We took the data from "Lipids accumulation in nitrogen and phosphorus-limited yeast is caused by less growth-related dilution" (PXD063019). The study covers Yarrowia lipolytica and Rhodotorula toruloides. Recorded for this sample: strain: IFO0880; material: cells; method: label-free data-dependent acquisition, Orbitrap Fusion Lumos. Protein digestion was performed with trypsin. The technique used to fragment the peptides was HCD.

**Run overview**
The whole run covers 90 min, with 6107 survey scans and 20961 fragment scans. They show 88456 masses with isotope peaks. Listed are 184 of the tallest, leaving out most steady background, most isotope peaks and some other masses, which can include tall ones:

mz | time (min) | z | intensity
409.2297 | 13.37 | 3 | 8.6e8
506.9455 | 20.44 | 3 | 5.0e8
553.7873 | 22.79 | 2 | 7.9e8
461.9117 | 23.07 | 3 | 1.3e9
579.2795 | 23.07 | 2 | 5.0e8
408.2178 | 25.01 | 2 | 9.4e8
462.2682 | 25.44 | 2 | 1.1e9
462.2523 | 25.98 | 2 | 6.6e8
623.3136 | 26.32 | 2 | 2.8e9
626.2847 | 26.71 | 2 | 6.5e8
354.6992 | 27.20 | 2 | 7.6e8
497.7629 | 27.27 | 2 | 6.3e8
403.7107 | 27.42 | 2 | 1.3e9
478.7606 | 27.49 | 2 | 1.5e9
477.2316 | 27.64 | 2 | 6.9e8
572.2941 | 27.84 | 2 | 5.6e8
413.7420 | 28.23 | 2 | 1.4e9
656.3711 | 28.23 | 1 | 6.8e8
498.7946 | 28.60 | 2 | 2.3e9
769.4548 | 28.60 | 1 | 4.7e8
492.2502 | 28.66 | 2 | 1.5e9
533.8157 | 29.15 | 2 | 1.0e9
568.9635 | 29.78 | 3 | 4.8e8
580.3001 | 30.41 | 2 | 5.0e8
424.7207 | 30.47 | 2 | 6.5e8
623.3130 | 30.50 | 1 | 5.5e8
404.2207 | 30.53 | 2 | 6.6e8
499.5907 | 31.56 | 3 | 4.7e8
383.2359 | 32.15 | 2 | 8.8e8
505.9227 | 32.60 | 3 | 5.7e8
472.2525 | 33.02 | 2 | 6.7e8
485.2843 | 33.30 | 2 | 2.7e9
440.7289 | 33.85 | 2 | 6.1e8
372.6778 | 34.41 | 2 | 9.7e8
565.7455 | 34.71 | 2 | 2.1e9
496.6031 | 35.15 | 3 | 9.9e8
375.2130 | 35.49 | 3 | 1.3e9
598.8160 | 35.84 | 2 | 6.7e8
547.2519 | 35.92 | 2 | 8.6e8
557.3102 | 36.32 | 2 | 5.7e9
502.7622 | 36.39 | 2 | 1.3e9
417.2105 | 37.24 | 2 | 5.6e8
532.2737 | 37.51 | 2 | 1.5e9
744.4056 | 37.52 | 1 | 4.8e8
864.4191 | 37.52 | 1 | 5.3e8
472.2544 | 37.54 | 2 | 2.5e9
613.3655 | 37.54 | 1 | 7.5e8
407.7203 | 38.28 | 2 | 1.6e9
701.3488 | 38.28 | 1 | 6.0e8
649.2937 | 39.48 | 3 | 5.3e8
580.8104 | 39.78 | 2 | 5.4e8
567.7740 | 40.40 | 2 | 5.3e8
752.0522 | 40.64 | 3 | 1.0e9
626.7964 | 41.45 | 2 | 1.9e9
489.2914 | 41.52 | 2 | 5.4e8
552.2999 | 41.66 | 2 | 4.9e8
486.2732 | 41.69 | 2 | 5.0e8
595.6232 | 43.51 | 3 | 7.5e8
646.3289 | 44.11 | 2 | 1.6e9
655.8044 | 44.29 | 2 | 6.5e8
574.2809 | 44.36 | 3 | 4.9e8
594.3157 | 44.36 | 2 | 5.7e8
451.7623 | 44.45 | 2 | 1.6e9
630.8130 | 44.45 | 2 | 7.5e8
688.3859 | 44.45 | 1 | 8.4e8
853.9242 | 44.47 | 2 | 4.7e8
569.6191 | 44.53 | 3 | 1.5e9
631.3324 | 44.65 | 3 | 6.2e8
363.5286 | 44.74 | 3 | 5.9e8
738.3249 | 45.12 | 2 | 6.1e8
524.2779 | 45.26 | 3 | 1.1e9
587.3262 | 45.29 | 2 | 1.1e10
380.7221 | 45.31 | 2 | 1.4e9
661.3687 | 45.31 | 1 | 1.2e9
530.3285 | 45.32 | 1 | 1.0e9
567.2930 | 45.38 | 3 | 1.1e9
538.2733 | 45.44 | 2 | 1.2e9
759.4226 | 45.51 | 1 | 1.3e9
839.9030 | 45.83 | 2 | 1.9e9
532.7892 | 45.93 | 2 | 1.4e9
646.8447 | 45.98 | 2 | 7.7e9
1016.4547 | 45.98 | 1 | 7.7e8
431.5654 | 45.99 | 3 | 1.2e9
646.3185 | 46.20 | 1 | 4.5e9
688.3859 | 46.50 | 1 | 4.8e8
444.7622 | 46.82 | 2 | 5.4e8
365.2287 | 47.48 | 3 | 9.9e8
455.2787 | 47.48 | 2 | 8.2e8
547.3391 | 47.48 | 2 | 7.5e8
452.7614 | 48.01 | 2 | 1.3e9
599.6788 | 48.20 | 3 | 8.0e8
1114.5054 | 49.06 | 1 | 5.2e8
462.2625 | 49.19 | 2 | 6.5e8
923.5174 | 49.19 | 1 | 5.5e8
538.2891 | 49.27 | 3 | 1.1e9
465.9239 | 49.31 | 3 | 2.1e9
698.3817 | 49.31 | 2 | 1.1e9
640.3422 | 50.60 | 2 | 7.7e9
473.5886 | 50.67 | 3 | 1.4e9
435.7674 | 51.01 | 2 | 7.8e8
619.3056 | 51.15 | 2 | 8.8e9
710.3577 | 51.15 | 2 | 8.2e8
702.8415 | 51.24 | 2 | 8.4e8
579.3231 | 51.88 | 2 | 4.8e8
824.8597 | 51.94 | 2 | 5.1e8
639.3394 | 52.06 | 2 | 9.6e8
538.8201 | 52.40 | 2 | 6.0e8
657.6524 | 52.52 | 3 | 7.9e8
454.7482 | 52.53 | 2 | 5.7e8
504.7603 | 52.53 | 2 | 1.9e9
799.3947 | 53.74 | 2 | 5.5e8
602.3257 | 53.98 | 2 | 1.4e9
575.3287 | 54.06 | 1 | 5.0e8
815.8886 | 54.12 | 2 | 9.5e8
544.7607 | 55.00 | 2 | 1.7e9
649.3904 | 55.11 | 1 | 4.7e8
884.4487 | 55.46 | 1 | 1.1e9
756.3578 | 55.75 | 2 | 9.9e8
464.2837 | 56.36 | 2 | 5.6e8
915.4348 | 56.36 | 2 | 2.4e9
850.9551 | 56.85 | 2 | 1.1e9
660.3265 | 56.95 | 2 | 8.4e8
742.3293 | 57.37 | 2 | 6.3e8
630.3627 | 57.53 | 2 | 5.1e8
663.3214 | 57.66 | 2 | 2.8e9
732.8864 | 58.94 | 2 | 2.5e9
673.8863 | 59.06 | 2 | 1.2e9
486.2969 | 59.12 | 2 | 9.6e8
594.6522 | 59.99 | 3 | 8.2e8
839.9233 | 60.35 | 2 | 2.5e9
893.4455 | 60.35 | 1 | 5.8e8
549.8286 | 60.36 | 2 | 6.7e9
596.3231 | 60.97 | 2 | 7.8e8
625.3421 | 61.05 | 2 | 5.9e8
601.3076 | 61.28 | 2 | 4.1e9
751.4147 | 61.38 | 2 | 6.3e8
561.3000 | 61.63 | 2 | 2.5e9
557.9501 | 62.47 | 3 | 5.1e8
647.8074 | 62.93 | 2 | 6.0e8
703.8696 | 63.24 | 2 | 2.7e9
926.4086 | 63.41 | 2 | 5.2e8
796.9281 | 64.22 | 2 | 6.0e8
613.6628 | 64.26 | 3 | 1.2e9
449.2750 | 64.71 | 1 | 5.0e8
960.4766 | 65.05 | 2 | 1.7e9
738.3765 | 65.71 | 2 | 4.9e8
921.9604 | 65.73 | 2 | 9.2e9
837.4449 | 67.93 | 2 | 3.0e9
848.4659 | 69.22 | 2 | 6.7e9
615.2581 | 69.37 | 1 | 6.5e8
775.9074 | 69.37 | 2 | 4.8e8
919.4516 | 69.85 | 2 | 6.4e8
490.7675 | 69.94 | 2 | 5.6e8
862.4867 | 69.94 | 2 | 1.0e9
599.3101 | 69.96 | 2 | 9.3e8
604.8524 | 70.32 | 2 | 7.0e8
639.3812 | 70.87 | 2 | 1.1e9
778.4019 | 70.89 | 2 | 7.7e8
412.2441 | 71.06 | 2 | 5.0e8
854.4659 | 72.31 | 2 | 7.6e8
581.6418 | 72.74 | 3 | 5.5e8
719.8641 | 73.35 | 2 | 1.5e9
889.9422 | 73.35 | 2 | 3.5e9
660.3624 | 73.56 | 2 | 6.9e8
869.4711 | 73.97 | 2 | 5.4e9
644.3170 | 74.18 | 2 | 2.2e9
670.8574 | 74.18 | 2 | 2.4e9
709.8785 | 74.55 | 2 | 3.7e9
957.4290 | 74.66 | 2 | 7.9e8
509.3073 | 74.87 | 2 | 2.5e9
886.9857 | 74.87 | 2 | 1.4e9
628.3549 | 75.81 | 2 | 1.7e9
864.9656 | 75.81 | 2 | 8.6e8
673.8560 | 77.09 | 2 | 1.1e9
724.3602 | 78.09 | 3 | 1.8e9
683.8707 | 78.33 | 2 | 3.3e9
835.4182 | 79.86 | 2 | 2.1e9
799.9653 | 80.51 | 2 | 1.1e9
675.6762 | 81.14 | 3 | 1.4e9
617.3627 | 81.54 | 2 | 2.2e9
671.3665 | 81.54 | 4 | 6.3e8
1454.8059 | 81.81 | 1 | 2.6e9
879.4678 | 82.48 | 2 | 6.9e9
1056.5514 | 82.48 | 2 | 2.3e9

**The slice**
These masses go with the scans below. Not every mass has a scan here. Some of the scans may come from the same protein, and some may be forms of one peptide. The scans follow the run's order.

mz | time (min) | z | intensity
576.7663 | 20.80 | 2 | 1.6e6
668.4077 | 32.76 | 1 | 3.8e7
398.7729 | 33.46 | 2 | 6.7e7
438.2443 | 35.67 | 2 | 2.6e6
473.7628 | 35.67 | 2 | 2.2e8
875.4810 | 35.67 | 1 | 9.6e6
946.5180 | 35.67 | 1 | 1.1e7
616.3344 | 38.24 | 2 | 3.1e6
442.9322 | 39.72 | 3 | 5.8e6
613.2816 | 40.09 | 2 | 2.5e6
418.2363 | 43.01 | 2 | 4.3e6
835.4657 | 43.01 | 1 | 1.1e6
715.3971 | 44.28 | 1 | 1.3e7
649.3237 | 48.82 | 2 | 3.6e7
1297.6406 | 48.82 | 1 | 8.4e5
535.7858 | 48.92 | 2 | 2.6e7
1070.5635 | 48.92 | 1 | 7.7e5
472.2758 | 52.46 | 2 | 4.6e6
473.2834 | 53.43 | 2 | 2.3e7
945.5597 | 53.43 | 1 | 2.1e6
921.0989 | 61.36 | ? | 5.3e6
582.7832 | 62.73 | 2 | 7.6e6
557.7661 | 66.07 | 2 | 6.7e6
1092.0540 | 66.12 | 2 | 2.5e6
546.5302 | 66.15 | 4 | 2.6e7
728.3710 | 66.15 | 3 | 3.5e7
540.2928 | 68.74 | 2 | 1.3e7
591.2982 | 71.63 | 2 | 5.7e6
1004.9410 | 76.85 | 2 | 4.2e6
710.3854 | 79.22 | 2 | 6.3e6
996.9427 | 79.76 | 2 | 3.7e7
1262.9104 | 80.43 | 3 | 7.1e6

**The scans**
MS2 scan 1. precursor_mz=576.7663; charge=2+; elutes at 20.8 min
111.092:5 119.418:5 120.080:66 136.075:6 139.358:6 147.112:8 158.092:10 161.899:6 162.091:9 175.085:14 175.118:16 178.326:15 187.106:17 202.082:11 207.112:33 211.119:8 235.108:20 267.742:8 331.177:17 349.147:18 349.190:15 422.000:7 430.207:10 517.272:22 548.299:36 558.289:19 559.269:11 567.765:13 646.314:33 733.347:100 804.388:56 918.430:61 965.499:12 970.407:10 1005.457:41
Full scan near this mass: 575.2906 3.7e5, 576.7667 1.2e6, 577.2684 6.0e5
Ranked matches:
* FSNASEEVNR: very high, 99%
Source protein: D-lactate dehydrogenase (cytochrome) (FGENESH: predicted gene_3.429, A0A0K3CBV1)
Fragment assignments: [(120.080, "F immonium"), (158.092, "y1-NH3"), (175.118, "y1"), (202.082, "int SN"), (207.112, "a2"), (235.108, "b2"), (349.147, "b3"), (517.272, "y4"), (567.765, "prec-H2O 2+"), (646.314, "y5"), (733.347, "y6"), (804.388, "y7"), (918.430, "y8"), (1005.457, "y9")]

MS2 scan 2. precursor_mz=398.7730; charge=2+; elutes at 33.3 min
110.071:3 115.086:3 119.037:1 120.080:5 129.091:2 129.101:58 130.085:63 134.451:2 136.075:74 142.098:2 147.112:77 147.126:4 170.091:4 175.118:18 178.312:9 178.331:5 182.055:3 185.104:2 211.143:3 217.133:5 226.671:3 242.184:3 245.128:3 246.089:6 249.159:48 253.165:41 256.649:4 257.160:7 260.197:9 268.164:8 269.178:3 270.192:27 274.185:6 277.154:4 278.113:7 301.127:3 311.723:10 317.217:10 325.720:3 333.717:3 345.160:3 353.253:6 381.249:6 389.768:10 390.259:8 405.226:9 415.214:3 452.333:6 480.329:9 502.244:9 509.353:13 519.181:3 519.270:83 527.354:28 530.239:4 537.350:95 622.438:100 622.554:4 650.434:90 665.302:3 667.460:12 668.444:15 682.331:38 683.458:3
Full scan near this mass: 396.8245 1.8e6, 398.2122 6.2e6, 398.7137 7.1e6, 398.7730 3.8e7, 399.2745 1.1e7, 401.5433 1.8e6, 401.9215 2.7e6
Ranked matches:
* LRPLGLK: low, 50%
* another sequence or form: low, 50%
Source protein: BY PROTMAP: gi|342319282|gb|EGU11231.1| Metallopeptidase MepB [Rhodotorula glutinis ATCC 204091] (FGENESH: predicted gene_1.795, A0A0K3C5I1), if the peptide is right
Fragment assignments: [(129.101, "y1-H2O"), (130.085, "y1-NH3"), (147.112, "y1"), (211.143, "int PL"), (242.184, "y2-H2O"), (253.165, "b2-NH3"), (260.197, "y2"), (268.164, "int PLG"), (269.178, "b5 2+"), (270.192, "b2"), (317.217, "y3"), (325.720, "b6 2+"), (333.717, "y6-NH3 2+"), (381.249, "int PLGL"), (389.768, "prec-H2O 2+"), (390.259, "prec-NH3 2+"), (452.333, "a4"), (480.329, "b4"), (509.353, "a5"), (527.354, "y5"), (537.350, "b5"), (622.438, "a6"), (650.434, "b6"), (683.458, "y6")]

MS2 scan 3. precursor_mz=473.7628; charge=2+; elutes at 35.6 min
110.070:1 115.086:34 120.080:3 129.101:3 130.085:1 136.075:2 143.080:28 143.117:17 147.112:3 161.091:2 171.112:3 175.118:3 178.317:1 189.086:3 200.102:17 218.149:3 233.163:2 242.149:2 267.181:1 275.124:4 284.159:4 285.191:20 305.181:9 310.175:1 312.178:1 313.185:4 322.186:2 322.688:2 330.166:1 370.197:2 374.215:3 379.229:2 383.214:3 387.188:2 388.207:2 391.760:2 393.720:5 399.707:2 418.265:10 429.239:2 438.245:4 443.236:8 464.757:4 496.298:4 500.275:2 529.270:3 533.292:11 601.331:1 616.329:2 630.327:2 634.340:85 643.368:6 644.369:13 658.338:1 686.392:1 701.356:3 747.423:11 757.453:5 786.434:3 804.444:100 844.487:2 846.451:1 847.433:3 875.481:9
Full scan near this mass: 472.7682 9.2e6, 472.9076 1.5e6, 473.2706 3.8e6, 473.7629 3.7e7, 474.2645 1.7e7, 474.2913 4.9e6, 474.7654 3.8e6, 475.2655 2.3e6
Ranked matches:
* AAGITDLSAK: very high, 99%
Source protein: Small ribosomal subunit protein uS5m (FGENESH: predicted gene_9.98, A0A0K3CNY6)
Fragment assignments: [(115.086, "a2"), (129.101, "y1-H2O"), (130.085, "y1-NH3"), (143.080, "b2"), (143.117, "int GI-CO"), (147.112, "y1"), (171.112, "int GI"), (200.102, "b3"), (218.149, "y2"), (242.149, "int AGI"), (285.191, "a4"), (305.181, "y3"), (313.185, "b4"), (330.166, "int ITD"), (374.215, "y7 2+"), (387.188, "int GITD"), (393.720, "y8-H2O 2+"), (418.265, "y4"), (429.239, "y9-H2O 2+"), (438.245, "y9 2+"), (464.757, "prec-H2O 2+"), (533.292, "y5"), (616.329, "y6-H2O"), (634.340, "y6"), (747.423, "y7"), (786.434, "y8-H2O"), (804.444, "y8"), (875.481, "y9")]

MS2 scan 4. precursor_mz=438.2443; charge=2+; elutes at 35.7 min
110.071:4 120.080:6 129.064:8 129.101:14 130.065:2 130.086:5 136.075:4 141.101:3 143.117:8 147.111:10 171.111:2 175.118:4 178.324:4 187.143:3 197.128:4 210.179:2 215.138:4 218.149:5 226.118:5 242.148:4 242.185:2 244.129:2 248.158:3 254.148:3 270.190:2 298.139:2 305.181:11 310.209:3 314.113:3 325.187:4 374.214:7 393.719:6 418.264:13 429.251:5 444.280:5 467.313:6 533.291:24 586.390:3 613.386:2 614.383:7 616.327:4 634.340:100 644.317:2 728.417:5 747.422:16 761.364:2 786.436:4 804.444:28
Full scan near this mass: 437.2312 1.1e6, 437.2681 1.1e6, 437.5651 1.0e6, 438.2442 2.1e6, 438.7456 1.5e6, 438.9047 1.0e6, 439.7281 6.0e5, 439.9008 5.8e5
Compared with scan 3, the neutral mass is about 71.04 Da lighter. The two peak together, so the shorter may have broken off the longer in the ion source. Recurring here: that scan's y2, y3, y4, y5, y6, y7, y7 2+ and y8. Moved by the same mass: scan 3's b3 to 129.064 (b2 here), b4 to 242.148 (b3 here).
Ranked matches:
* AGITDLSAK: very high, 99%
Source protein: Small ribosomal subunit protein uS5m (FGENESH: predicted gene_9.98, A0A0K3CNY6)
Fragment assignments: [(129.064, "b2"), (129.101, "y1-H2O"), (130.086, "y1-NH3"), (143.117, "int GI-CO"), (147.111, "y1"), (171.111, "int GI"), (187.143, "int IT-CO"), (197.128, "int IT-H2O"), (215.138, "int IT"), (218.149, "y2"), (242.148, "b3"), (305.181, "y3"), (325.187, "b4-H2O"), (374.214, "y7 2+"), (393.719, "y8-H2O 2+"), (418.264, "y4"), (533.291, "y5"), (616.327, "y6-H2O"), (634.340, "y6"), (747.422, "y7"), (786.436, "y8-H2O"), (804.444, "y8")]

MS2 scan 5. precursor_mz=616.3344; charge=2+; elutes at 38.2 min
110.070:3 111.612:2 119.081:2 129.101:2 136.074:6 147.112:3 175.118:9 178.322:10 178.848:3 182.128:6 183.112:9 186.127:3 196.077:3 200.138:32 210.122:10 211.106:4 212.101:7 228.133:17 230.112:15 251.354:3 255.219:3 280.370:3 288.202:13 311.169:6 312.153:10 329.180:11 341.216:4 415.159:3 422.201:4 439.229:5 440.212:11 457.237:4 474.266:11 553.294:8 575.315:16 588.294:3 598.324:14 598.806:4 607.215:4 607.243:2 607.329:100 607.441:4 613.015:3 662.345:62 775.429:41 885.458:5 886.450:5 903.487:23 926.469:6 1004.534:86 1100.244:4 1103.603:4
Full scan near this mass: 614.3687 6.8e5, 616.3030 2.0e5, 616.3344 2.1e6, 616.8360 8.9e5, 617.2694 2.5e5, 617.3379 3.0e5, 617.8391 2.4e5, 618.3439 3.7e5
Ranked matches:
* QVTQLSTGEIR: very high, 99%
Source protein: Small ribosomal subunit protein uS5m (FGENESH: predicted gene_9.98, A0A0K3CNY6)
Fragment assignments: [(175.118, "y1"), (200.138, "a2"), (210.122, "b2-H2O"), (211.106, "b2-NH3"), (212.101, "int TQ-H2O"), (228.133, "b2"), (230.112, "int TQ"), (288.202, "y2"), (311.169, "b3-H2O"), (312.153, "b3-NH3"), (329.180, "b3"), (439.229, "b4-H2O"), (440.212, "b4-NH3"), (457.237, "b4"), (474.266, "y4"), (553.294, "b5-NH3"), (575.315, "y5"), (607.329, "prec-H2O 2+"), (662.345, "y6"), (775.429, "y7"), (903.487, "y8"), (1004.534, "y9"), (1103.603, "y10")]

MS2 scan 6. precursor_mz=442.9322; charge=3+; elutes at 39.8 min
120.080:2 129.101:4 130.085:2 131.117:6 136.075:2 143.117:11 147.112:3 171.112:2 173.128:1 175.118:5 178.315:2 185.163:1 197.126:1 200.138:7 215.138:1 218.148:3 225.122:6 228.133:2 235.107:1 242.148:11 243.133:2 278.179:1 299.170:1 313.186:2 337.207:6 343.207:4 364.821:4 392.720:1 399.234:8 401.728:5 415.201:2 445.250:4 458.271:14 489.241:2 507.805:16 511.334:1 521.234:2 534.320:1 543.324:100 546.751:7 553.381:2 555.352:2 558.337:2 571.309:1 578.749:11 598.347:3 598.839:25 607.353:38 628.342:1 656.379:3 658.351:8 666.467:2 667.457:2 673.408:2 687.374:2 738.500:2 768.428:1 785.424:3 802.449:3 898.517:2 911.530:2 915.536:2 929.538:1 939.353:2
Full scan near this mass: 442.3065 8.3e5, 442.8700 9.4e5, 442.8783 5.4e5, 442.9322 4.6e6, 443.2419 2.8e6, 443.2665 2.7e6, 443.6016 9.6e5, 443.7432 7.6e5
Ranked matches:
* IQAVIESGVVRR: very high, 99%
Source protein: Importin subunit alpha (FGENESH: predicted gene_4.230, A0A0K3CCF3)
Fragment assignments: [(143.117, "int AV-CO"), (171.112, "int AV"), (175.118, "y1"), (215.138, "int IE-CO"), (225.122, "b2-NH3"), (242.148, "b2"), (243.133, "int IE"), (299.170, "int QAV"), (313.186, "b3"), (337.207, "y6 2+"), (392.720, "y7-H2O 2+"), (401.728, "y7 2+"), (458.271, "y8 2+"), (507.805, "y9 2+"), (534.320, "y10-H2O 2+"), (543.324, "y10 2+"), (598.347, "y11-H2O 2+"), (598.839, "y11-NH3 2+"), (607.353, "y11 2+"), (656.379, "y6-NH3"), (673.408, "y6"), (785.424, "y7-NH3"), (802.449, "y7"), (915.536, "y8")]

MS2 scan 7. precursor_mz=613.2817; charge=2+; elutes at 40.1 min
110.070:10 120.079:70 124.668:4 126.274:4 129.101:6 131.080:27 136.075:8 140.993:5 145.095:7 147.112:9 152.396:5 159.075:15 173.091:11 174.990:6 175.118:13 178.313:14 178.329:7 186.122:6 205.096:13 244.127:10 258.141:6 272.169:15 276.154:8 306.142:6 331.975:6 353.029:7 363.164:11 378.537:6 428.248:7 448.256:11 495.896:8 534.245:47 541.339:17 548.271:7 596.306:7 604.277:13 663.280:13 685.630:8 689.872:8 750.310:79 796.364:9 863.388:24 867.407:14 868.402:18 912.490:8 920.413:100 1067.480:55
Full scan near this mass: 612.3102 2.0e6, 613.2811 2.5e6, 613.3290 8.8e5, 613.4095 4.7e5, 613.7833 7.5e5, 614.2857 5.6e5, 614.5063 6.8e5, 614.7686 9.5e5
Ranked matches:
* SAFGLSEEEEK: very high, 99%
Source protein: Amino acid transporter (Rt10032_c04g1997, A0A511KC78)
Fragment assignments: [(120.079, "F immonium"), (129.101, "y1-H2O"), (131.080, "a2"), (147.112, "y1"), (159.075, "b2"), (205.096, "int FG"), (258.141, "y2-H2O"), (276.154, "y2"), (306.142, "b3"), (363.164, "b4"), (604.277, "prec-H2O 2+"), (663.280, "y5"), (750.310, "y6"), (863.388, "y7"), (920.413, "y8"), (1067.480, "y9")]

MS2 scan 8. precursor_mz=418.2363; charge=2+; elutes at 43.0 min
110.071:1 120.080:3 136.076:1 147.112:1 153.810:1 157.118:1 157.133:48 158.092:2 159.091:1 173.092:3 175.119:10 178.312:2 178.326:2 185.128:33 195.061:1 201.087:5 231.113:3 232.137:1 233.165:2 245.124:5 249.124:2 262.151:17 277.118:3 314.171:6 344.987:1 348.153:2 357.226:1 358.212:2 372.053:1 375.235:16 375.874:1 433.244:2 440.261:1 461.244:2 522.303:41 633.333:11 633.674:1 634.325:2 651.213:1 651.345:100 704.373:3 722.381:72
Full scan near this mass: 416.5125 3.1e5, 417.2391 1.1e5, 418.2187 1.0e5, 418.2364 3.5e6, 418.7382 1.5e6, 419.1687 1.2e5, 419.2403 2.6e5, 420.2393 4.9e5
Ranked matches:
* LAEFISR: very high, 99%
Source protein: D-lactate dehydrogenase (cytochrome) (FGENESH: predicted gene_3.429, A0A0K3CBV1)
Fragment assignments: [(120.080, "F immonium"), (157.133, "a2"), (158.092, "y1-NH3"), (173.092, "int AE-CO"), (175.119, "y1"), (185.128, "b2"), (201.087, "int AE"), (245.124, "y2-NH3"), (249.124, "int EF-CO"), (262.151, "y2"), (277.118, "int EF"), (314.171, "b3"), (348.153, "int AEF"), (357.226, "y3-H2O"), (358.212, "y3-NH3"), (375.235, "y3"), (433.244, "a4"), (461.244, "b4"), (522.303, "y4"), (633.333, "y5-H2O"), (651.345, "y5"), (704.373, "y6-H2O"), (722.381, "y6")]

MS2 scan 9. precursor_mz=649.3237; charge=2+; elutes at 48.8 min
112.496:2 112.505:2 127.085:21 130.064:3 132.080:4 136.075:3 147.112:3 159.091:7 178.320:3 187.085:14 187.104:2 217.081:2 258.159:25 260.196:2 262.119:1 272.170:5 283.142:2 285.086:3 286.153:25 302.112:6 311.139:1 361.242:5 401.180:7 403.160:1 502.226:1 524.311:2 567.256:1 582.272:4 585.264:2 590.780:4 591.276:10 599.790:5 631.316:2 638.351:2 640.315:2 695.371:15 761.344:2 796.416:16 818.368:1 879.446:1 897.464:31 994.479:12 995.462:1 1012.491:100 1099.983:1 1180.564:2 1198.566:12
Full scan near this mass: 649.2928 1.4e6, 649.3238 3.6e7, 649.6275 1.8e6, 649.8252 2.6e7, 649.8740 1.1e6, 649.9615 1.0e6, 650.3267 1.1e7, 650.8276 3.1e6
Ranked matches:
* VWDTTGNYTLK: very high, 99%
Source protein: Small ribosomal subunit protein uS5m (FGENESH: predicted gene_9.98, A0A0K3CNY6)
Fragment assignments: [(136.075, "Y immonium"), (147.112, "y1"), (159.091, "W immonium"), (217.081, "int DT"), (258.159, "a2"), (260.196, "y2"), (286.153, "b2"), (302.112, "int WD"), (361.242, "y3"), (401.180, "b3"), (403.160, "int WDT"), (502.226, "b4"), (524.311, "y4"), (585.264, "b5-H2O"), (590.780, "y10-H2O 2+"), (591.276, "y10-NH3 2+"), (599.790, "y10 2+"), (638.351, "y5"), (640.315, "prec-H2O 2+"), (695.371, "y6"), (796.416, "y7"), (879.446, "y8-H2O"), (897.464, "y8"), (994.479, "y9-H2O"), (995.462, "y9-NH3"), (1012.491, "y9"), (1180.564, "y10-H2O"), (1198.566, "y10")]

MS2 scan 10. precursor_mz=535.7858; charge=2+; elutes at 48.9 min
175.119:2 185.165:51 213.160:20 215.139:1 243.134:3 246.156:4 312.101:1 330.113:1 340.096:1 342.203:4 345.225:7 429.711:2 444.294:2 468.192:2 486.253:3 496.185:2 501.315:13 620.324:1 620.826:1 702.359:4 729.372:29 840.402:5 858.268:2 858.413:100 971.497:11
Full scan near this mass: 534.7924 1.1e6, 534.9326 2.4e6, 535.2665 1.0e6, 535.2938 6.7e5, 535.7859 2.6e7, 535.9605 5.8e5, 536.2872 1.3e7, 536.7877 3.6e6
Ranked matches:
* VIEC[Nethylmaleimide]GVVAR: very high, 99%
Source protein: Importin subunit alpha (FGENESH: predicted gene_4.230, A0A0K3CCF3)
Fragment assignments: [(175.119, "y1"), (185.165, "a2"), (213.160, "b2"), (215.139, "int IE-CO"), (243.134, "int IE"), (246.156, "y2"), (342.203, "b3"), (345.225, "y3"), (429.711, "y7 2+"), (444.294, "y4"), (486.253, "y8 2+"), (501.315, "y5"), (729.372, "y6"), (840.402, "y7-H2O"), (858.413, "y7"), (971.497, "y8")]

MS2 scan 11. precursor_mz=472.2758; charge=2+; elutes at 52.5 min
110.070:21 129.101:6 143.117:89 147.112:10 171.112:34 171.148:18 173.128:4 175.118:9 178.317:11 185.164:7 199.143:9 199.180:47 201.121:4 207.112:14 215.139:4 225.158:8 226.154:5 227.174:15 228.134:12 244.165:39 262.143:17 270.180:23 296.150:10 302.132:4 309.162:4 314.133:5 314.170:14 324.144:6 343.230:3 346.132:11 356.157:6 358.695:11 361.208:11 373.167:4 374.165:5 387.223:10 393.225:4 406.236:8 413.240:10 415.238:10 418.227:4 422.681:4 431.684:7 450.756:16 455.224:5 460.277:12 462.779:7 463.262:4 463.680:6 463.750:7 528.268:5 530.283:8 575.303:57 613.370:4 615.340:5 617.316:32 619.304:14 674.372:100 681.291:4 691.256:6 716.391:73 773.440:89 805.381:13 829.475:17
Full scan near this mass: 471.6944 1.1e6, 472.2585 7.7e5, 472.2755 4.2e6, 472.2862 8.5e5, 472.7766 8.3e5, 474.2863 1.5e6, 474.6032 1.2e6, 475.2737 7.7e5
Ranked matches:
* GLVVDVVDK: very high, 99%
Source protein: Small ribosomal subunit protein uS5m (FGENESH: predicted gene_9.98, A0A0K3CNY6)
Fragment assignments: [(129.101, "y1-H2O"), (143.117, "a2"), (147.112, "y1"), (171.112, "b2"), (171.148, "int VV-CO"), (199.143, "int VV"), (262.143, "y2"), (270.180, "b3"), (314.170, "int VVD"), (361.208, "y3"), (387.223, "y7 2+"), (413.240, "int VVDV"), (460.277, "y4"), (575.303, "y5"), (674.372, "y6"), (773.440, "y7")]

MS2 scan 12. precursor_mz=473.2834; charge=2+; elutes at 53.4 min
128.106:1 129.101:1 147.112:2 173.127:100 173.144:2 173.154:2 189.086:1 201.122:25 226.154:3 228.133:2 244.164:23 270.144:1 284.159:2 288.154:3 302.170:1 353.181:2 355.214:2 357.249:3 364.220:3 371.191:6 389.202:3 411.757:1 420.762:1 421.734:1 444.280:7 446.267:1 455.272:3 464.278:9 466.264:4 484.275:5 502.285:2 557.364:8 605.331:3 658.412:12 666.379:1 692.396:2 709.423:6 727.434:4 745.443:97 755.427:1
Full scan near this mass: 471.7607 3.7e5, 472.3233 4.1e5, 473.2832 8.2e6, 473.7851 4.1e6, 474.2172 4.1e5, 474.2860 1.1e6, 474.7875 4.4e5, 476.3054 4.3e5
Ranked matches:
* SLSTLSLPK: very high, 99%
Source protein: Small ribosomal subunit protein uS5m (FGENESH: predicted gene_9.98, A0A0K3CNY6)
Fragment assignments: [(129.101, "y1-H2O"), (147.112, "y1"), (173.127, "a2"), (189.086, "int ST"), (201.122, "b2"), (226.154, "y2-H2O"), (244.164, "y2"), (270.144, "b3-H2O"), (284.159, "int LST-H2O"), (288.154, "b3"), (302.170, "int LST"), (357.249, "y3"), (364.220, "y7-H2O 2+"), (371.191, "b4-H2O"), (389.202, "b4"), (420.762, "y8-H2O 2+"), (444.280, "y4"), (464.278, "prec-H2O 2+"), (484.275, "b5-H2O"), (502.285, "b5"), (557.364, "y5"), (658.412, "y6"), (727.434, "y7-H2O"), (745.443, "y7")]

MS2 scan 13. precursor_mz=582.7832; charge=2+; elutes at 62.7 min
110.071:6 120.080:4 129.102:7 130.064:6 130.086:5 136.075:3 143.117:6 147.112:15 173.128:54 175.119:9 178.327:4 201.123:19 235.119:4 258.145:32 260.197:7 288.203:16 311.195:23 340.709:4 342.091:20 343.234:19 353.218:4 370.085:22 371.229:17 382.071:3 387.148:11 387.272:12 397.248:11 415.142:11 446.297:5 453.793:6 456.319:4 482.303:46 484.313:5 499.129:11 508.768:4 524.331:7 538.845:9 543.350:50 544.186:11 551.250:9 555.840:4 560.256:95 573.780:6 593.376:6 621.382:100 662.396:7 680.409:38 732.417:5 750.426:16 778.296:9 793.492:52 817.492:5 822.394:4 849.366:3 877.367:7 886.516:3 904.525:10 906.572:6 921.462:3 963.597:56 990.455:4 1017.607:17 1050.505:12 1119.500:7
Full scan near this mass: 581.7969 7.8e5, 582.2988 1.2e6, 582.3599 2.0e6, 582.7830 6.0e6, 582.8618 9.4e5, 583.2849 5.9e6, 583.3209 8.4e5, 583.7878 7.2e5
Ranked matches:
* C[Nethylmaleimide]WEPHVLR: very high, 99%
Source protein: BY PROTMAP: gi|342319282|gb|EGU11231.1| Metallopeptidase MepB [Rhodotorula glutinis ATCC 204091] (FGENESH: predicted gene_1.795, A0A0K3C5I1)
Fragment assignments: [(110.071, "H immonium"), (175.119, "y1"), (288.203, "y2"), (311.195, "y5 2+"), (387.148, "a2"), (387.272, "y3"), (415.142, "b2"), (524.331, "y4"), (544.186, "b3"), (573.780, "prec-H2O 2+"), (621.382, "y5"), (732.417, "y6-H2O"), (750.426, "y6"), (778.296, "b5"), (849.366, "a6"), (877.367, "b6"), (990.455, "b7")]

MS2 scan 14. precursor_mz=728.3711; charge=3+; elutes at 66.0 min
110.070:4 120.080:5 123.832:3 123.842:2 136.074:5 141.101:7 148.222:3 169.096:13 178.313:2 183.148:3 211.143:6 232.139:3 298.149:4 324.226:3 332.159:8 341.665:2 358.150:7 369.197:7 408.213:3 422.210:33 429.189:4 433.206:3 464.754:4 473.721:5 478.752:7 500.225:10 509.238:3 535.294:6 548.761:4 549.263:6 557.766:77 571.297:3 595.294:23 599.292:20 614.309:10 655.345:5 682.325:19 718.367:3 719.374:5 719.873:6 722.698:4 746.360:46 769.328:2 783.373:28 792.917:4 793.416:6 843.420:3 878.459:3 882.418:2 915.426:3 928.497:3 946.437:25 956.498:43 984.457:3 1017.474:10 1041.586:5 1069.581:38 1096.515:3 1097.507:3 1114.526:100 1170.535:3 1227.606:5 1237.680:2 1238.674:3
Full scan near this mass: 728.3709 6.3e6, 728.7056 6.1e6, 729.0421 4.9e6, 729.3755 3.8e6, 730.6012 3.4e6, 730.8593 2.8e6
Ranked matches:
* YGHAAVFPLLPAYTSPEHGR: very high, 99%
Source protein: BY PROTMAP: gi|342319282|gb|EGU11231.1| Metallopeptidase MepB [Rhodotorula glutinis ATCC 204091] (FGENESH: predicted gene_1.795, A0A0K3C5I1)
Fragment assignments: [(110.070, "H immonium"), (120.080, "F immonium"), (136.074, "Y immonium"), (141.101, "int PA-CO"), (169.096, "int PA"), (183.148, "int PL-CO"), (211.143, "int PL"), (232.139, "y2"), (298.149, "y5 2+"), (324.226, "int PLL"), (332.159, "int PAY"), (341.665, "y6 2+"), (358.150, "b3"), (369.197, "y3"), (422.210, "b8 2+"), (429.189, "b4"), (433.206, "int PAYT"), (473.721, "y8 2+"), (478.752, "b9 2+"), (500.225, "b5"), (509.238, "y9 2+"), (535.294, "b10 2+"), (548.761, "y10-H2O 2+"), (557.766, "y10 2+"), (571.297, "a6"), (595.294, "y5"), (599.292, "b6"), (614.309, "y11 2+"), (682.325, "y6"), (718.367, "a7"), (719.374, "y13 2+"), (719.873, "y13 2+ iso1"), (722.698, "prec-NH3 3+"), (746.360, "b7"), (783.373, "y7"), (792.917, "y14 2+"), (793.416, "y14 2+ iso1"), (843.420, "b8"), (928.497, "a9"), (946.437, "y8"), (956.498, "b9"), (1017.474, "y9"), (1041.586, "a10"), (1069.581, "b10"), (1096.515, "y10-H2O"), (1097.507, "y10-NH3"), (1114.526, "y10"), (1227.606, "y11"), (1237.680, "b12"), (1238.674, "b12 iso1")]

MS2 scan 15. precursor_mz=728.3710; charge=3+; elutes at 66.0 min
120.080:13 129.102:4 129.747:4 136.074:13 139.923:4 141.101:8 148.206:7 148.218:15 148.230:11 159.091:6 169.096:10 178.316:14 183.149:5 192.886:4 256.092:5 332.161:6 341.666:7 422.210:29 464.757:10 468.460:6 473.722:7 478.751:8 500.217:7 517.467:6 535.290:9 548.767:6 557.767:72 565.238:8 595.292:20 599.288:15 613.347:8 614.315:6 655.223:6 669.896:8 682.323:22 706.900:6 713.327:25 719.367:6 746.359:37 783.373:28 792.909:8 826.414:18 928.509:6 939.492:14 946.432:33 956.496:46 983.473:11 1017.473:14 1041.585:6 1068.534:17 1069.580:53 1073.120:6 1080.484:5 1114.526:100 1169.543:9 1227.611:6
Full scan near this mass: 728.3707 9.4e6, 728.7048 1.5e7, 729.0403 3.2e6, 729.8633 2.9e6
The same precursor as scan 14 and at about the same time. Shared peaks include scan 14's y8, y8 2+, y9, y10, y10 2+, y11, y11 2+ and y14 2+.
Ranked matches:
* YGHAAVFPLLPAYTSPEHGR: very high, 99%
Source protein: BY PROTMAP: gi|342319282|gb|EGU11231.1| Metallopeptidase MepB [Rhodotorula glutinis ATCC 204091] (FGENESH: predicted gene_1.795, A0A0K3C5I1)
Fragment assignments: [(120.080, "F immonium"), (136.074, "Y immonium"), (141.101, "int PA-CO"), (169.096, "int PA"), (332.161, "int PAY"), (341.666, "y6 2+"), (422.210, "b8 2+"), (473.722, "y8 2+"), (478.751, "b9 2+"), (535.290, "b10 2+"), (548.767, "y10-H2O 2+"), (557.767, "y10 2+"), (595.292, "y5"), (599.288, "b6"), (614.315, "y11 2+"), (682.323, "y6"), (746.359, "b7"), (783.373, "y7"), (792.909, "y14 2+"), (946.432, "y8"), (956.496, "b9"), (1017.473, "y9"), (1041.585, "a10"), (1069.580, "b10"), (1114.526, "y10"), (1227.611, "y11")]

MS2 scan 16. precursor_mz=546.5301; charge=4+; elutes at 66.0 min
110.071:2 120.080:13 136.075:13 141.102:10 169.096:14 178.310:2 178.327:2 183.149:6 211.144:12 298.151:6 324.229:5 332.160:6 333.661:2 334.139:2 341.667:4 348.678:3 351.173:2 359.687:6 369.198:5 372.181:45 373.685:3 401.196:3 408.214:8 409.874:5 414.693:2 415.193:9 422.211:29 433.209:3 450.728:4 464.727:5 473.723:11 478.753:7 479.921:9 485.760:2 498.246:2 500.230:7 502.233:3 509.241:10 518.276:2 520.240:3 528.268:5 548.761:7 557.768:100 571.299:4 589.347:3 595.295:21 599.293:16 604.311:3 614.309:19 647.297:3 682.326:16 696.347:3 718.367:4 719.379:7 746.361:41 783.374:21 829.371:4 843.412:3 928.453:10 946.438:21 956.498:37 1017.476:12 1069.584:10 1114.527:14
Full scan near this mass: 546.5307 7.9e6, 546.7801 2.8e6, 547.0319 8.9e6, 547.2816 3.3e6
The same neutral mass as scan 15, at another charge and at about the same time. The peaks in common include scan 15's y6 2+, y7, y8, y8 2+, y9, y10, y10 2+ and y11 2+.
Ranked matches:
* YGHAAVFPLLPAYTSPEHGR: very high, 99%
Source protein: BY PROTMAP: gi|342319282|gb|EGU11231.1| Metallopeptidase MepB [Rhodotorula glutinis ATCC 204091] (FGENESH: predicted gene_1.795, A0A0K3C5I1)
Fragment assignments: [(110.071, "H immonium"), (120.080, "F immonium"), (136.075, "Y immonium"), (141.102, "int PA-CO"), (169.096, "int PA"), (183.149, "int PL-CO"), (211.144, "int PL"), (298.151, "y5 2+"), (324.229, "int PLL"), (332.160, "int PAY"), (341.667, "y6 2+"), (369.198, "y3"), (372.181, "y10 3+"), (373.685, "b7 2+"), (409.874, "y11 3+"), (422.211, "b8 2+"), (433.209, "int PAYT"), (473.723, "y8 2+"), (478.753, "b9 2+"), (479.921, "y13 3+"), (498.246, "y4"), (500.230, "b5"), (509.241, "y9 2+"), (520.240, "int PAYTS"), (548.761, "y10-H2O 2+"), (557.768, "y10 2+"), (571.299, "a6"), (595.295, "y5"), (599.293, "b6"), (614.309, "y11 2+"), (682.326, "y6"), (718.367, "a7"), (719.379, "y13 2+"), (746.361, "b7"), (783.374, "y7"), (843.412, "b8"), (946.438, "y8"), (956.498, "b9"), (1017.476, "y9"), (1069.584, "b10"), (1114.527, "y10")]

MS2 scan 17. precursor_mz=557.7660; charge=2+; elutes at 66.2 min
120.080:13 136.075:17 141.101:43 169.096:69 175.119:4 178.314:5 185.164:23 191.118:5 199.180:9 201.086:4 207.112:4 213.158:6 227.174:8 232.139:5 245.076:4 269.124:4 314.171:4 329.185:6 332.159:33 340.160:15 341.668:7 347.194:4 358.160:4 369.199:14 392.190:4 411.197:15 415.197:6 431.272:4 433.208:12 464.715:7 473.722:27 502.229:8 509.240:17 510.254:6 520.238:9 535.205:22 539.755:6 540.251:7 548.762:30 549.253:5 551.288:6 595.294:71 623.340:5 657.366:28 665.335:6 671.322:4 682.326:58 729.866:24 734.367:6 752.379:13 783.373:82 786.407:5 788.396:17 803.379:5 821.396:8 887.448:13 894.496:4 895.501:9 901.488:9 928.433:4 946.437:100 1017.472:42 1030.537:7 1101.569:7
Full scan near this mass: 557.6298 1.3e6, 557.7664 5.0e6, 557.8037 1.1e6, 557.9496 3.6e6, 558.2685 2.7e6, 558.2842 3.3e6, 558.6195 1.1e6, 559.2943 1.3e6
Against scan 15, the neutral mass is about 1068.57 Da lighter. Recurring here: that scan's y5, y6, y6 2+, y7, y8, y8 2+ and y9.
Ranked matches:
* PAYTSPEHGR: very high, 99%
Source protein: BY PROTMAP: gi|342319282|gb|EGU11231.1| Metallopeptidase MepB [Rhodotorula glutinis ATCC 204091] (FGENESH: predicted gene_1.795, A0A0K3C5I1)
Fragment assignments: [(136.075, "Y immonium"), (141.101, "a2"), (169.096, "b2"), (175.119, "y1"), (232.139, "y2"), (332.159, "b3"), (341.668, "y6 2+"), (369.199, "y3"), (392.190, "y7 2+"), (415.197, "b4-H2O"), (433.208, "b4"), (464.715, "y8-H2O 2+"), (473.722, "y8 2+"), (502.229, "b5-H2O"), (509.240, "y9 2+"), (520.238, "b5"), (548.762, "prec-H2O 2+"), (549.253, "prec-NH3 2+"), (595.294, "y5"), (682.326, "y6"), (783.373, "y7"), (928.433, "y8-H2O"), (946.437, "y8"), (1017.472, "y9")]

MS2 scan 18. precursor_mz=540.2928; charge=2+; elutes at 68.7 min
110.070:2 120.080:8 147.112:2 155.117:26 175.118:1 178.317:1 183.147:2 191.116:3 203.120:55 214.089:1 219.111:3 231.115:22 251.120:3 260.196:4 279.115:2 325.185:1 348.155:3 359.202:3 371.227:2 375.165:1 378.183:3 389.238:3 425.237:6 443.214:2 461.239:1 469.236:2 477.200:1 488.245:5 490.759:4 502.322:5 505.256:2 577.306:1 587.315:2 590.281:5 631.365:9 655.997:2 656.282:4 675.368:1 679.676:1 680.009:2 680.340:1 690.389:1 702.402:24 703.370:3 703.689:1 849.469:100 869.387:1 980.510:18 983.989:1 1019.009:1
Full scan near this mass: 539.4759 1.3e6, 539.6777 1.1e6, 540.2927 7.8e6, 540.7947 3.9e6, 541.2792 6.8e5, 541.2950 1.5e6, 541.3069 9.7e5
Ranked matches:
* VMFAEIEIK: very high, 99%
Source protein: P-loop containing nucleoside triphosphate hydrolase protein (FGENESH: predicted gene_11.23, A0A0K3CR32)
Fragment assignments: [(120.080, "F immonium"), (147.112, "y1"), (191.116, "int FA-CO"), (203.120, "a2"), (219.111, "int FA"), (231.115, "b2"), (251.120, "int MF-CO"), (260.196, "y2"), (279.115, "int MF"), (348.155, "int FAE"), (371.227, "y3-H2O"), (378.183, "b3"), (389.238, "y3"), (425.237, "y7 2+"), (443.214, "int AEIE"), (461.239, "int FAEI"), (490.759, "y8 2+"), (502.322, "y4"), (631.365, "y5"), (702.402, "y6"), (849.469, "y7"), (980.510, "y8")]

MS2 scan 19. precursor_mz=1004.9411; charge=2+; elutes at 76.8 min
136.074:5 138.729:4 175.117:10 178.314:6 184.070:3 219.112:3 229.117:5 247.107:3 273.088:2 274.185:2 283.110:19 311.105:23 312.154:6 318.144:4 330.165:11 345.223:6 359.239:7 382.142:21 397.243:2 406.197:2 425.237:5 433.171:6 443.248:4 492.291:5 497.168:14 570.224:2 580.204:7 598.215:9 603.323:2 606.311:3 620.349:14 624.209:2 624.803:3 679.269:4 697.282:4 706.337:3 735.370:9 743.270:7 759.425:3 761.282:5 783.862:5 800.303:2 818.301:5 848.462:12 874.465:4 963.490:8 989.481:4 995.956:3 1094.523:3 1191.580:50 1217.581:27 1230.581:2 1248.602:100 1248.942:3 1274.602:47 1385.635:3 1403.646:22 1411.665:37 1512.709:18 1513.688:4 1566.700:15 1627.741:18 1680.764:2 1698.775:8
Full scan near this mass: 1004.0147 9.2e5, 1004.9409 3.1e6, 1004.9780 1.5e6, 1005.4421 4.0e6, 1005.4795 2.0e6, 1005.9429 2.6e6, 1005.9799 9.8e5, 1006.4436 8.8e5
Ranked matches:
* M[Oxidation]YADTYGPMDLDQFAVR: very high, 99%
Source protein: P-loop containing nucleoside triphosphate hydrolase protein (FGENESH: predicted gene_11.23, A0A0K3CR32)
Fragment assignments: [(136.074, "Y immonium"), (175.117, "y1"), (219.112, "int FA"), (229.117, "int DL"), (247.107, "b2-CH4SO"), (274.185, "y2"), (283.110, "a2"), (311.105, "b2"), (318.144, "b3-CH4SO"), (345.223, "y3"), (382.142, "b3"), (433.171, "b4-CH4SO"), (492.291, "y4"), (497.168, "b4"), (570.224, "a5"), (580.204, "b5-H2O"), (598.215, "b5"), (603.323, "y5-NH3"), (620.349, "y5"), (624.803, "y11 2+"), (697.282, "b6-CH4SO"), (706.337, "y12 2+"), (735.370, "y6"), (743.270, "b6-H2O"), (761.282, "b6"), (818.301, "b7"), (848.462, "y7"), (963.490, "y8"), (1094.523, "y9"), (1191.580, "y10"), (1230.581, "y11-H2O"), (1248.602, "y11"), (1411.665, "y12"), (1512.709, "y13"), (1627.741, "y14"), (1680.764, "y15-H2O"), (1698.775, "y15")]

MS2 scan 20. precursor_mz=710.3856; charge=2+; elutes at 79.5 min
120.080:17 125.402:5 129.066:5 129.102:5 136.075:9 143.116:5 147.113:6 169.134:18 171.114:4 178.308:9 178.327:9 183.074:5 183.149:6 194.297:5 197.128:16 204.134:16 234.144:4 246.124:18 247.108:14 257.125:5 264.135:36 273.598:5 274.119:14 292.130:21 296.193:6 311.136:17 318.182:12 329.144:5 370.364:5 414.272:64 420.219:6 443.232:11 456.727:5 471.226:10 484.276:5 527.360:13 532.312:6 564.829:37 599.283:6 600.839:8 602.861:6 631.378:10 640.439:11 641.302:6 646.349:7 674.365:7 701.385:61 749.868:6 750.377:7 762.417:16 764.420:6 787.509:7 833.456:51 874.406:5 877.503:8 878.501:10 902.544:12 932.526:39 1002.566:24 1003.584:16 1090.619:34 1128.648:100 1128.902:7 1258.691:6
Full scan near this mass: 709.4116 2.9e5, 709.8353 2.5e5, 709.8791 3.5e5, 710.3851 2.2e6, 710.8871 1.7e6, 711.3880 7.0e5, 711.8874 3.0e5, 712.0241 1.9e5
Ranked matches:
* QYPVVAMVANLSK: very high, 99%
Source protein: BY PROTMAP: gi|342319282|gb|EGU11231.1| Metallopeptidase MepB [Rhodotorula glutinis ATCC 204091] (FGENESH: predicted gene_1.795, A0A0K3C5I1)
Fragment assignments: [(129.102, "y1-H2O"), (136.075, "Y immonium"), (143.116, "int VA-CO"), (147.113, "y1"), (169.134, "int PV-CO"), (171.114, "int VA"), (197.128, "int PV"), (234.144, "y2"), (264.135, "a2"), (274.119, "b2-H2O"), (292.130, "b2"), (471.226, "b4-NH3"), (532.312, "y5"), (564.829, "y11 2+"), (631.378, "y6"), (646.349, "y12 2+"), (701.385, "prec-H2O 2+"), (762.417, "y7"), (833.456, "y8"), (932.526, "y9"), (1128.648, "y11")]

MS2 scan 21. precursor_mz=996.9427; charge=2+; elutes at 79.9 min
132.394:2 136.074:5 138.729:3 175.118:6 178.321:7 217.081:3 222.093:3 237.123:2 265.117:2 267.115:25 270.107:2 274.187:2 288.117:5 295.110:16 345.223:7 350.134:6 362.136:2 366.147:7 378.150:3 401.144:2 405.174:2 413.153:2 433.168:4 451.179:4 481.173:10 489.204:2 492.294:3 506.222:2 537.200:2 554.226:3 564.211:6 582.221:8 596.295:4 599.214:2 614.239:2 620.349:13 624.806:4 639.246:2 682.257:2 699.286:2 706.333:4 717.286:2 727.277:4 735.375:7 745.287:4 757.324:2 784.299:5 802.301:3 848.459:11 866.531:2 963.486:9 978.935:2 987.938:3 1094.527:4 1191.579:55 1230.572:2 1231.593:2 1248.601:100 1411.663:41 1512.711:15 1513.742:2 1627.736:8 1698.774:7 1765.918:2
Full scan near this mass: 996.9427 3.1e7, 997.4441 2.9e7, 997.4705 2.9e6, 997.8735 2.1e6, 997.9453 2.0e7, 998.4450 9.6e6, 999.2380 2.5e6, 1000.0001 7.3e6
Against scan 19, this peptide measures about 16.00 Da lighter. Recurring here: that scan's y10, y11, y11 2+, y12, y12 2+, y13, y14 and y15. Shifted by that mass: scan 19's b2 to 295.110, b3 to 366.147, b4 to 481.173, b5 to 582.221, b6 to 745.287.
Ranked matches:
* MYADTYGPMDLDQFAVR: very high, 99%
Source protein: P-loop containing nucleoside triphosphate hydrolase protein (FGENESH: predicted gene_11.23, A0A0K3CR32)
Fragment assignments: [(136.074, "Y immonium"), (175.118, "y1"), (217.081, "int DT"), (237.123, "int TY-CO"), (265.117, "int TY"), (267.115, "a2"), (270.107, "int ADT-H2O"), (274.187, "y2"), (288.117, "int ADT"), (295.110, "b2"), (345.223, "y3"), (350.134, "int YAD"), (366.147, "b3"), (451.179, "int YADT"), (481.173, "b4"), (492.294, "y4"), (554.226, "a5"), (564.211, "b5-H2O"), (582.221, "b5"), (596.295, "y10 2+"), (620.349, "y5"), (624.806, "y11 2+"), (706.333, "y12 2+"), (717.286, "a6"), (727.277, "b6-H2O"), (735.375, "y6"), (745.287, "b6"), (784.299, "b7-H2O"), (802.301, "b7"), (848.459, "y7"), (963.486, "y8"), (987.938, "prec-H2O 2+"), (1094.527, "y9"), (1191.579, "y10"), (1248.601, "y11"), (1411.663, "y12"), (1512.711, "y13"), (1627.736, "y14"), (1698.774, "y15")]

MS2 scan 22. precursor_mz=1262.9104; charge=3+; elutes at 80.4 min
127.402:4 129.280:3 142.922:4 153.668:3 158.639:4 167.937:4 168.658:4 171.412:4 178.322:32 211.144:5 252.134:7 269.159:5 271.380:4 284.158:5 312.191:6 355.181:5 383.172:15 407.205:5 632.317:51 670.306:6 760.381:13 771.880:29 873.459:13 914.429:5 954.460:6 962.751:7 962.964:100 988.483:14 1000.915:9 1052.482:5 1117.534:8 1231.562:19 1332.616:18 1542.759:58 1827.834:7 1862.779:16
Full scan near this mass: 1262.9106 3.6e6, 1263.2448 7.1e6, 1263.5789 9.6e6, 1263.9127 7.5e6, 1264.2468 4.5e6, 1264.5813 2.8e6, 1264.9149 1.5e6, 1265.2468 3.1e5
Ranked matches: unknown

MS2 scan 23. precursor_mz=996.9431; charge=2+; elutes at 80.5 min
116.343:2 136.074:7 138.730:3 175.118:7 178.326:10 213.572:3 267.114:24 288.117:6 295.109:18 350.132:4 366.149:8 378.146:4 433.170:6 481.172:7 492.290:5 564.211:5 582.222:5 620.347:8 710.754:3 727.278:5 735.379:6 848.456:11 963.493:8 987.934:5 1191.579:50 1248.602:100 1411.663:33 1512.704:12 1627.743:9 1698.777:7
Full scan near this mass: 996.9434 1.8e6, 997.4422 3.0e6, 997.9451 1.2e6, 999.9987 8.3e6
The same precursor as scan 21. The peaks in common include that scan's y7, y8, y10, y11, y12, y13, y14 and y15.
Ranked matches:
* MYADTYGPMDLDQFAVR: very high, 99%
Source protein: P-loop containing nucleoside triphosphate hydrolase protein (FGENESH: predicted gene_11.23, A0A0K3CR32)
Fragment assignments: [(136.074, "Y immonium"), (175.118, "y1"), (267.114, "a2"), (288.117, "int ADT"), (295.109, "b2"), (350.132, "int YAD"), (366.149, "b3"), (481.172, "b4"), (492.290, "y4"), (564.211, "b5-H2O"), (582.222, "b5"), (620.347, "y5"), (727.278, "b6-H2O"), (735.379, "y6"), (848.456, "y7"), (963.493, "y8"), (987.934, "prec-H2O 2+"), (1191.579, "y10"), (1248.602, "y11"), (1411.663, "y12"), (1512.704, "y13"), (1627.743, "y14"), (1698.777, "y15")]

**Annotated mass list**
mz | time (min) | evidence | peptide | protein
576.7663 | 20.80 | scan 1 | FSNASEEVNR | D-lactate dehydrogenase (cytochrome) (A0A0K3CBV1)
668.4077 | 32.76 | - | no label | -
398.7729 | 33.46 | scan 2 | LRPLGLK (uncertain) | BY PROTMAP: gi|342319282|gb|EGU11231.1| Metallopeptidase MepB [Rhodotorula glutinis ATCC 204091] (A0A0K3C5I1), if the peptide is right
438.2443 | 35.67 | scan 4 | AGITDLSAK | Small ribosomal subunit protein uS5m (A0A0K3CNY6)
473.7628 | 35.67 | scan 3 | AAGITDLSAK | Small ribosomal subunit protein uS5m (A0A0K3CNY6)
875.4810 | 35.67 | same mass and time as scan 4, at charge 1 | AGITDLSAK | Small ribosomal subunit protein uS5m (A0A0K3CNY6)
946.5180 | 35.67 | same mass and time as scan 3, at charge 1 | AAGITDLSAK | Small ribosomal subunit protein uS5m (A0A0K3CNY6)
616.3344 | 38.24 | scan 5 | QVTQLSTGEIR | Small ribosomal subunit protein uS5m (A0A0K3CNY6)
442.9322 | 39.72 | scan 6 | IQAVIESGVVRR | Importin subunit alpha (A0A0K3CCF3)
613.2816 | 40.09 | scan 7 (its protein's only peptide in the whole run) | SAFGLSEEEEK | Amino acid transporter (A0A511KC78) (rests on one peptide)
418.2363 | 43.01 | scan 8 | LAEFISR | D-lactate dehydrogenase (cytochrome) (A0A0K3CBV1)
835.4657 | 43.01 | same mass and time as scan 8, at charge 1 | LAEFISR | D-lactate dehydrogenase (cytochrome) (A0A0K3CBV1)
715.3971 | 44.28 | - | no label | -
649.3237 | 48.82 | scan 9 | VWDTTGNYTLK | Small ribosomal subunit protein uS5m (A0A0K3CNY6)
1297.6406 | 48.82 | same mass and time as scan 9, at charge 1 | VWDTTGNYTLK | Small ribosomal subunit protein uS5m (A0A0K3CNY6)
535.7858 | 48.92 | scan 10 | VIEC[Nethylmaleimide]GVVAR | Importin subunit alpha (A0A0K3CCF3)
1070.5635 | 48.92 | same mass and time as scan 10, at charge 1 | VIEC[Nethylmaleimide]GVVAR | Importin subunit alpha (A0A0K3CCF3)
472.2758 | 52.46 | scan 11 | GLVVDVVDK | Small ribosomal subunit protein uS5m (A0A0K3CNY6)
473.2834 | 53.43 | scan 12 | SLSTLSLPK | Small ribosomal subunit protein uS5m (A0A0K3CNY6)
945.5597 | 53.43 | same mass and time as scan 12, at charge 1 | SLSTLSLPK | Small ribosomal subunit protein uS5m (A0A0K3CNY6)
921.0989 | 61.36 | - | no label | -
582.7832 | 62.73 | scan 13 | C[Nethylmaleimide]WEPHVLR | BY PROTMAP: gi|342319282|gb|EGU11231.1| Metallopeptidase MepB [Rhodotorula glutinis ATCC 204091] (A0A0K3C5I1)
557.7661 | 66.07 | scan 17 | PAYTSPEHGR | BY PROTMAP: gi|342319282|gb|EGU11231.1| Metallopeptidase MepB [Rhodotorula glutinis ATCC 204091] (A0A0K3C5I1)
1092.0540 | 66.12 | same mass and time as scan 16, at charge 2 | YGHAAVFPLLPAYTSPEHGR | BY PROTMAP: gi|342319282|gb|EGU11231.1| Metallopeptidase MepB [Rhodotorula glutinis ATCC 204091] (A0A0K3C5I1)
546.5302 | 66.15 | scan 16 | YGHAAVFPLLPAYTSPEHGR | BY PROTMAP: gi|342319282|gb|EGU11231.1| Metallopeptidase MepB [Rhodotorula glutinis ATCC 204091] (A0A0K3C5I1)
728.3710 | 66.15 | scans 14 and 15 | YGHAAVFPLLPAYTSPEHGR | BY PROTMAP: gi|342319282|gb|EGU11231.1| Metallopeptidase MepB [Rhodotorula glutinis ATCC 204091] (A0A0K3C5I1)
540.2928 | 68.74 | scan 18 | VMFAEIEIK | P-loop containing nucleoside triphosphate hydrolase protein (A0A0K3CR32)
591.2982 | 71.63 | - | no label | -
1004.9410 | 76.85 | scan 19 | M[Oxidation]YADTYGPMDLDQFAVR | P-loop containing nucleoside triphosphate hydrolase protein (A0A0K3CR32)
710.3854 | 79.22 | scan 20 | QYPVVAMVANLSK | BY PROTMAP: gi|342319282|gb|EGU11231.1| Metallopeptidase MepB [Rhodotorula glutinis ATCC 204091] (A0A0K3C5I1)
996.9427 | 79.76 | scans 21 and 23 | MYADTYGPMDLDQFAVR | P-loop containing nucleoside triphosphate hydrolase protein (A0A0K3CR32)
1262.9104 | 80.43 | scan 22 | no label | -

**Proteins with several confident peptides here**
- Scans 1 and 8: 2 peptides of D-lactate dehydrogenase (cytochrome) (FGENESH: predicted gene_3.429, A0A0K3CBV1). These scans cover residues 344-353 and 416-422 of its 537 residues.
- Scans 3, 4, 5, 9, 11 and 12: 6 peptides of Small ribosomal subunit protein uS5m (FGENESH: predicted gene_9.98, A0A0K3CNY6). These scans cover residues 157-167, 276-285, 471-481, 750-758 and 821-829 of its 992 residues.
- Scans 6 and 10: 2 peptides of Importin subunit alpha (FGENESH: predicted gene_4.230, A0A0K3CCF3). These scans cover residues 109-117 and 275-286 of its 530 residues.
- Scans 13, 14, 15, 16, 17 and 20: 4 peptides of BY PROTMAP: gi|342319282|gb|EGU11231.1| Metallopeptidase MepB [Rhodotorula glutinis ATCC 204091] (FGENESH: predicted gene_1.795, A0A0K3C5I1). These scans cover residues 491-523 and 581-588 of its 1268 residues. Scan 2 may belong here too.
- Scans 18, 19, 21 and 23: 2 peptides of P-loop containing nucleoside triphosphate hydrolase protein (FGENESH: predicted gene_11.23, A0A0K3CR32). These scans cover residues 336-352 and 656-664 of its 980 residues.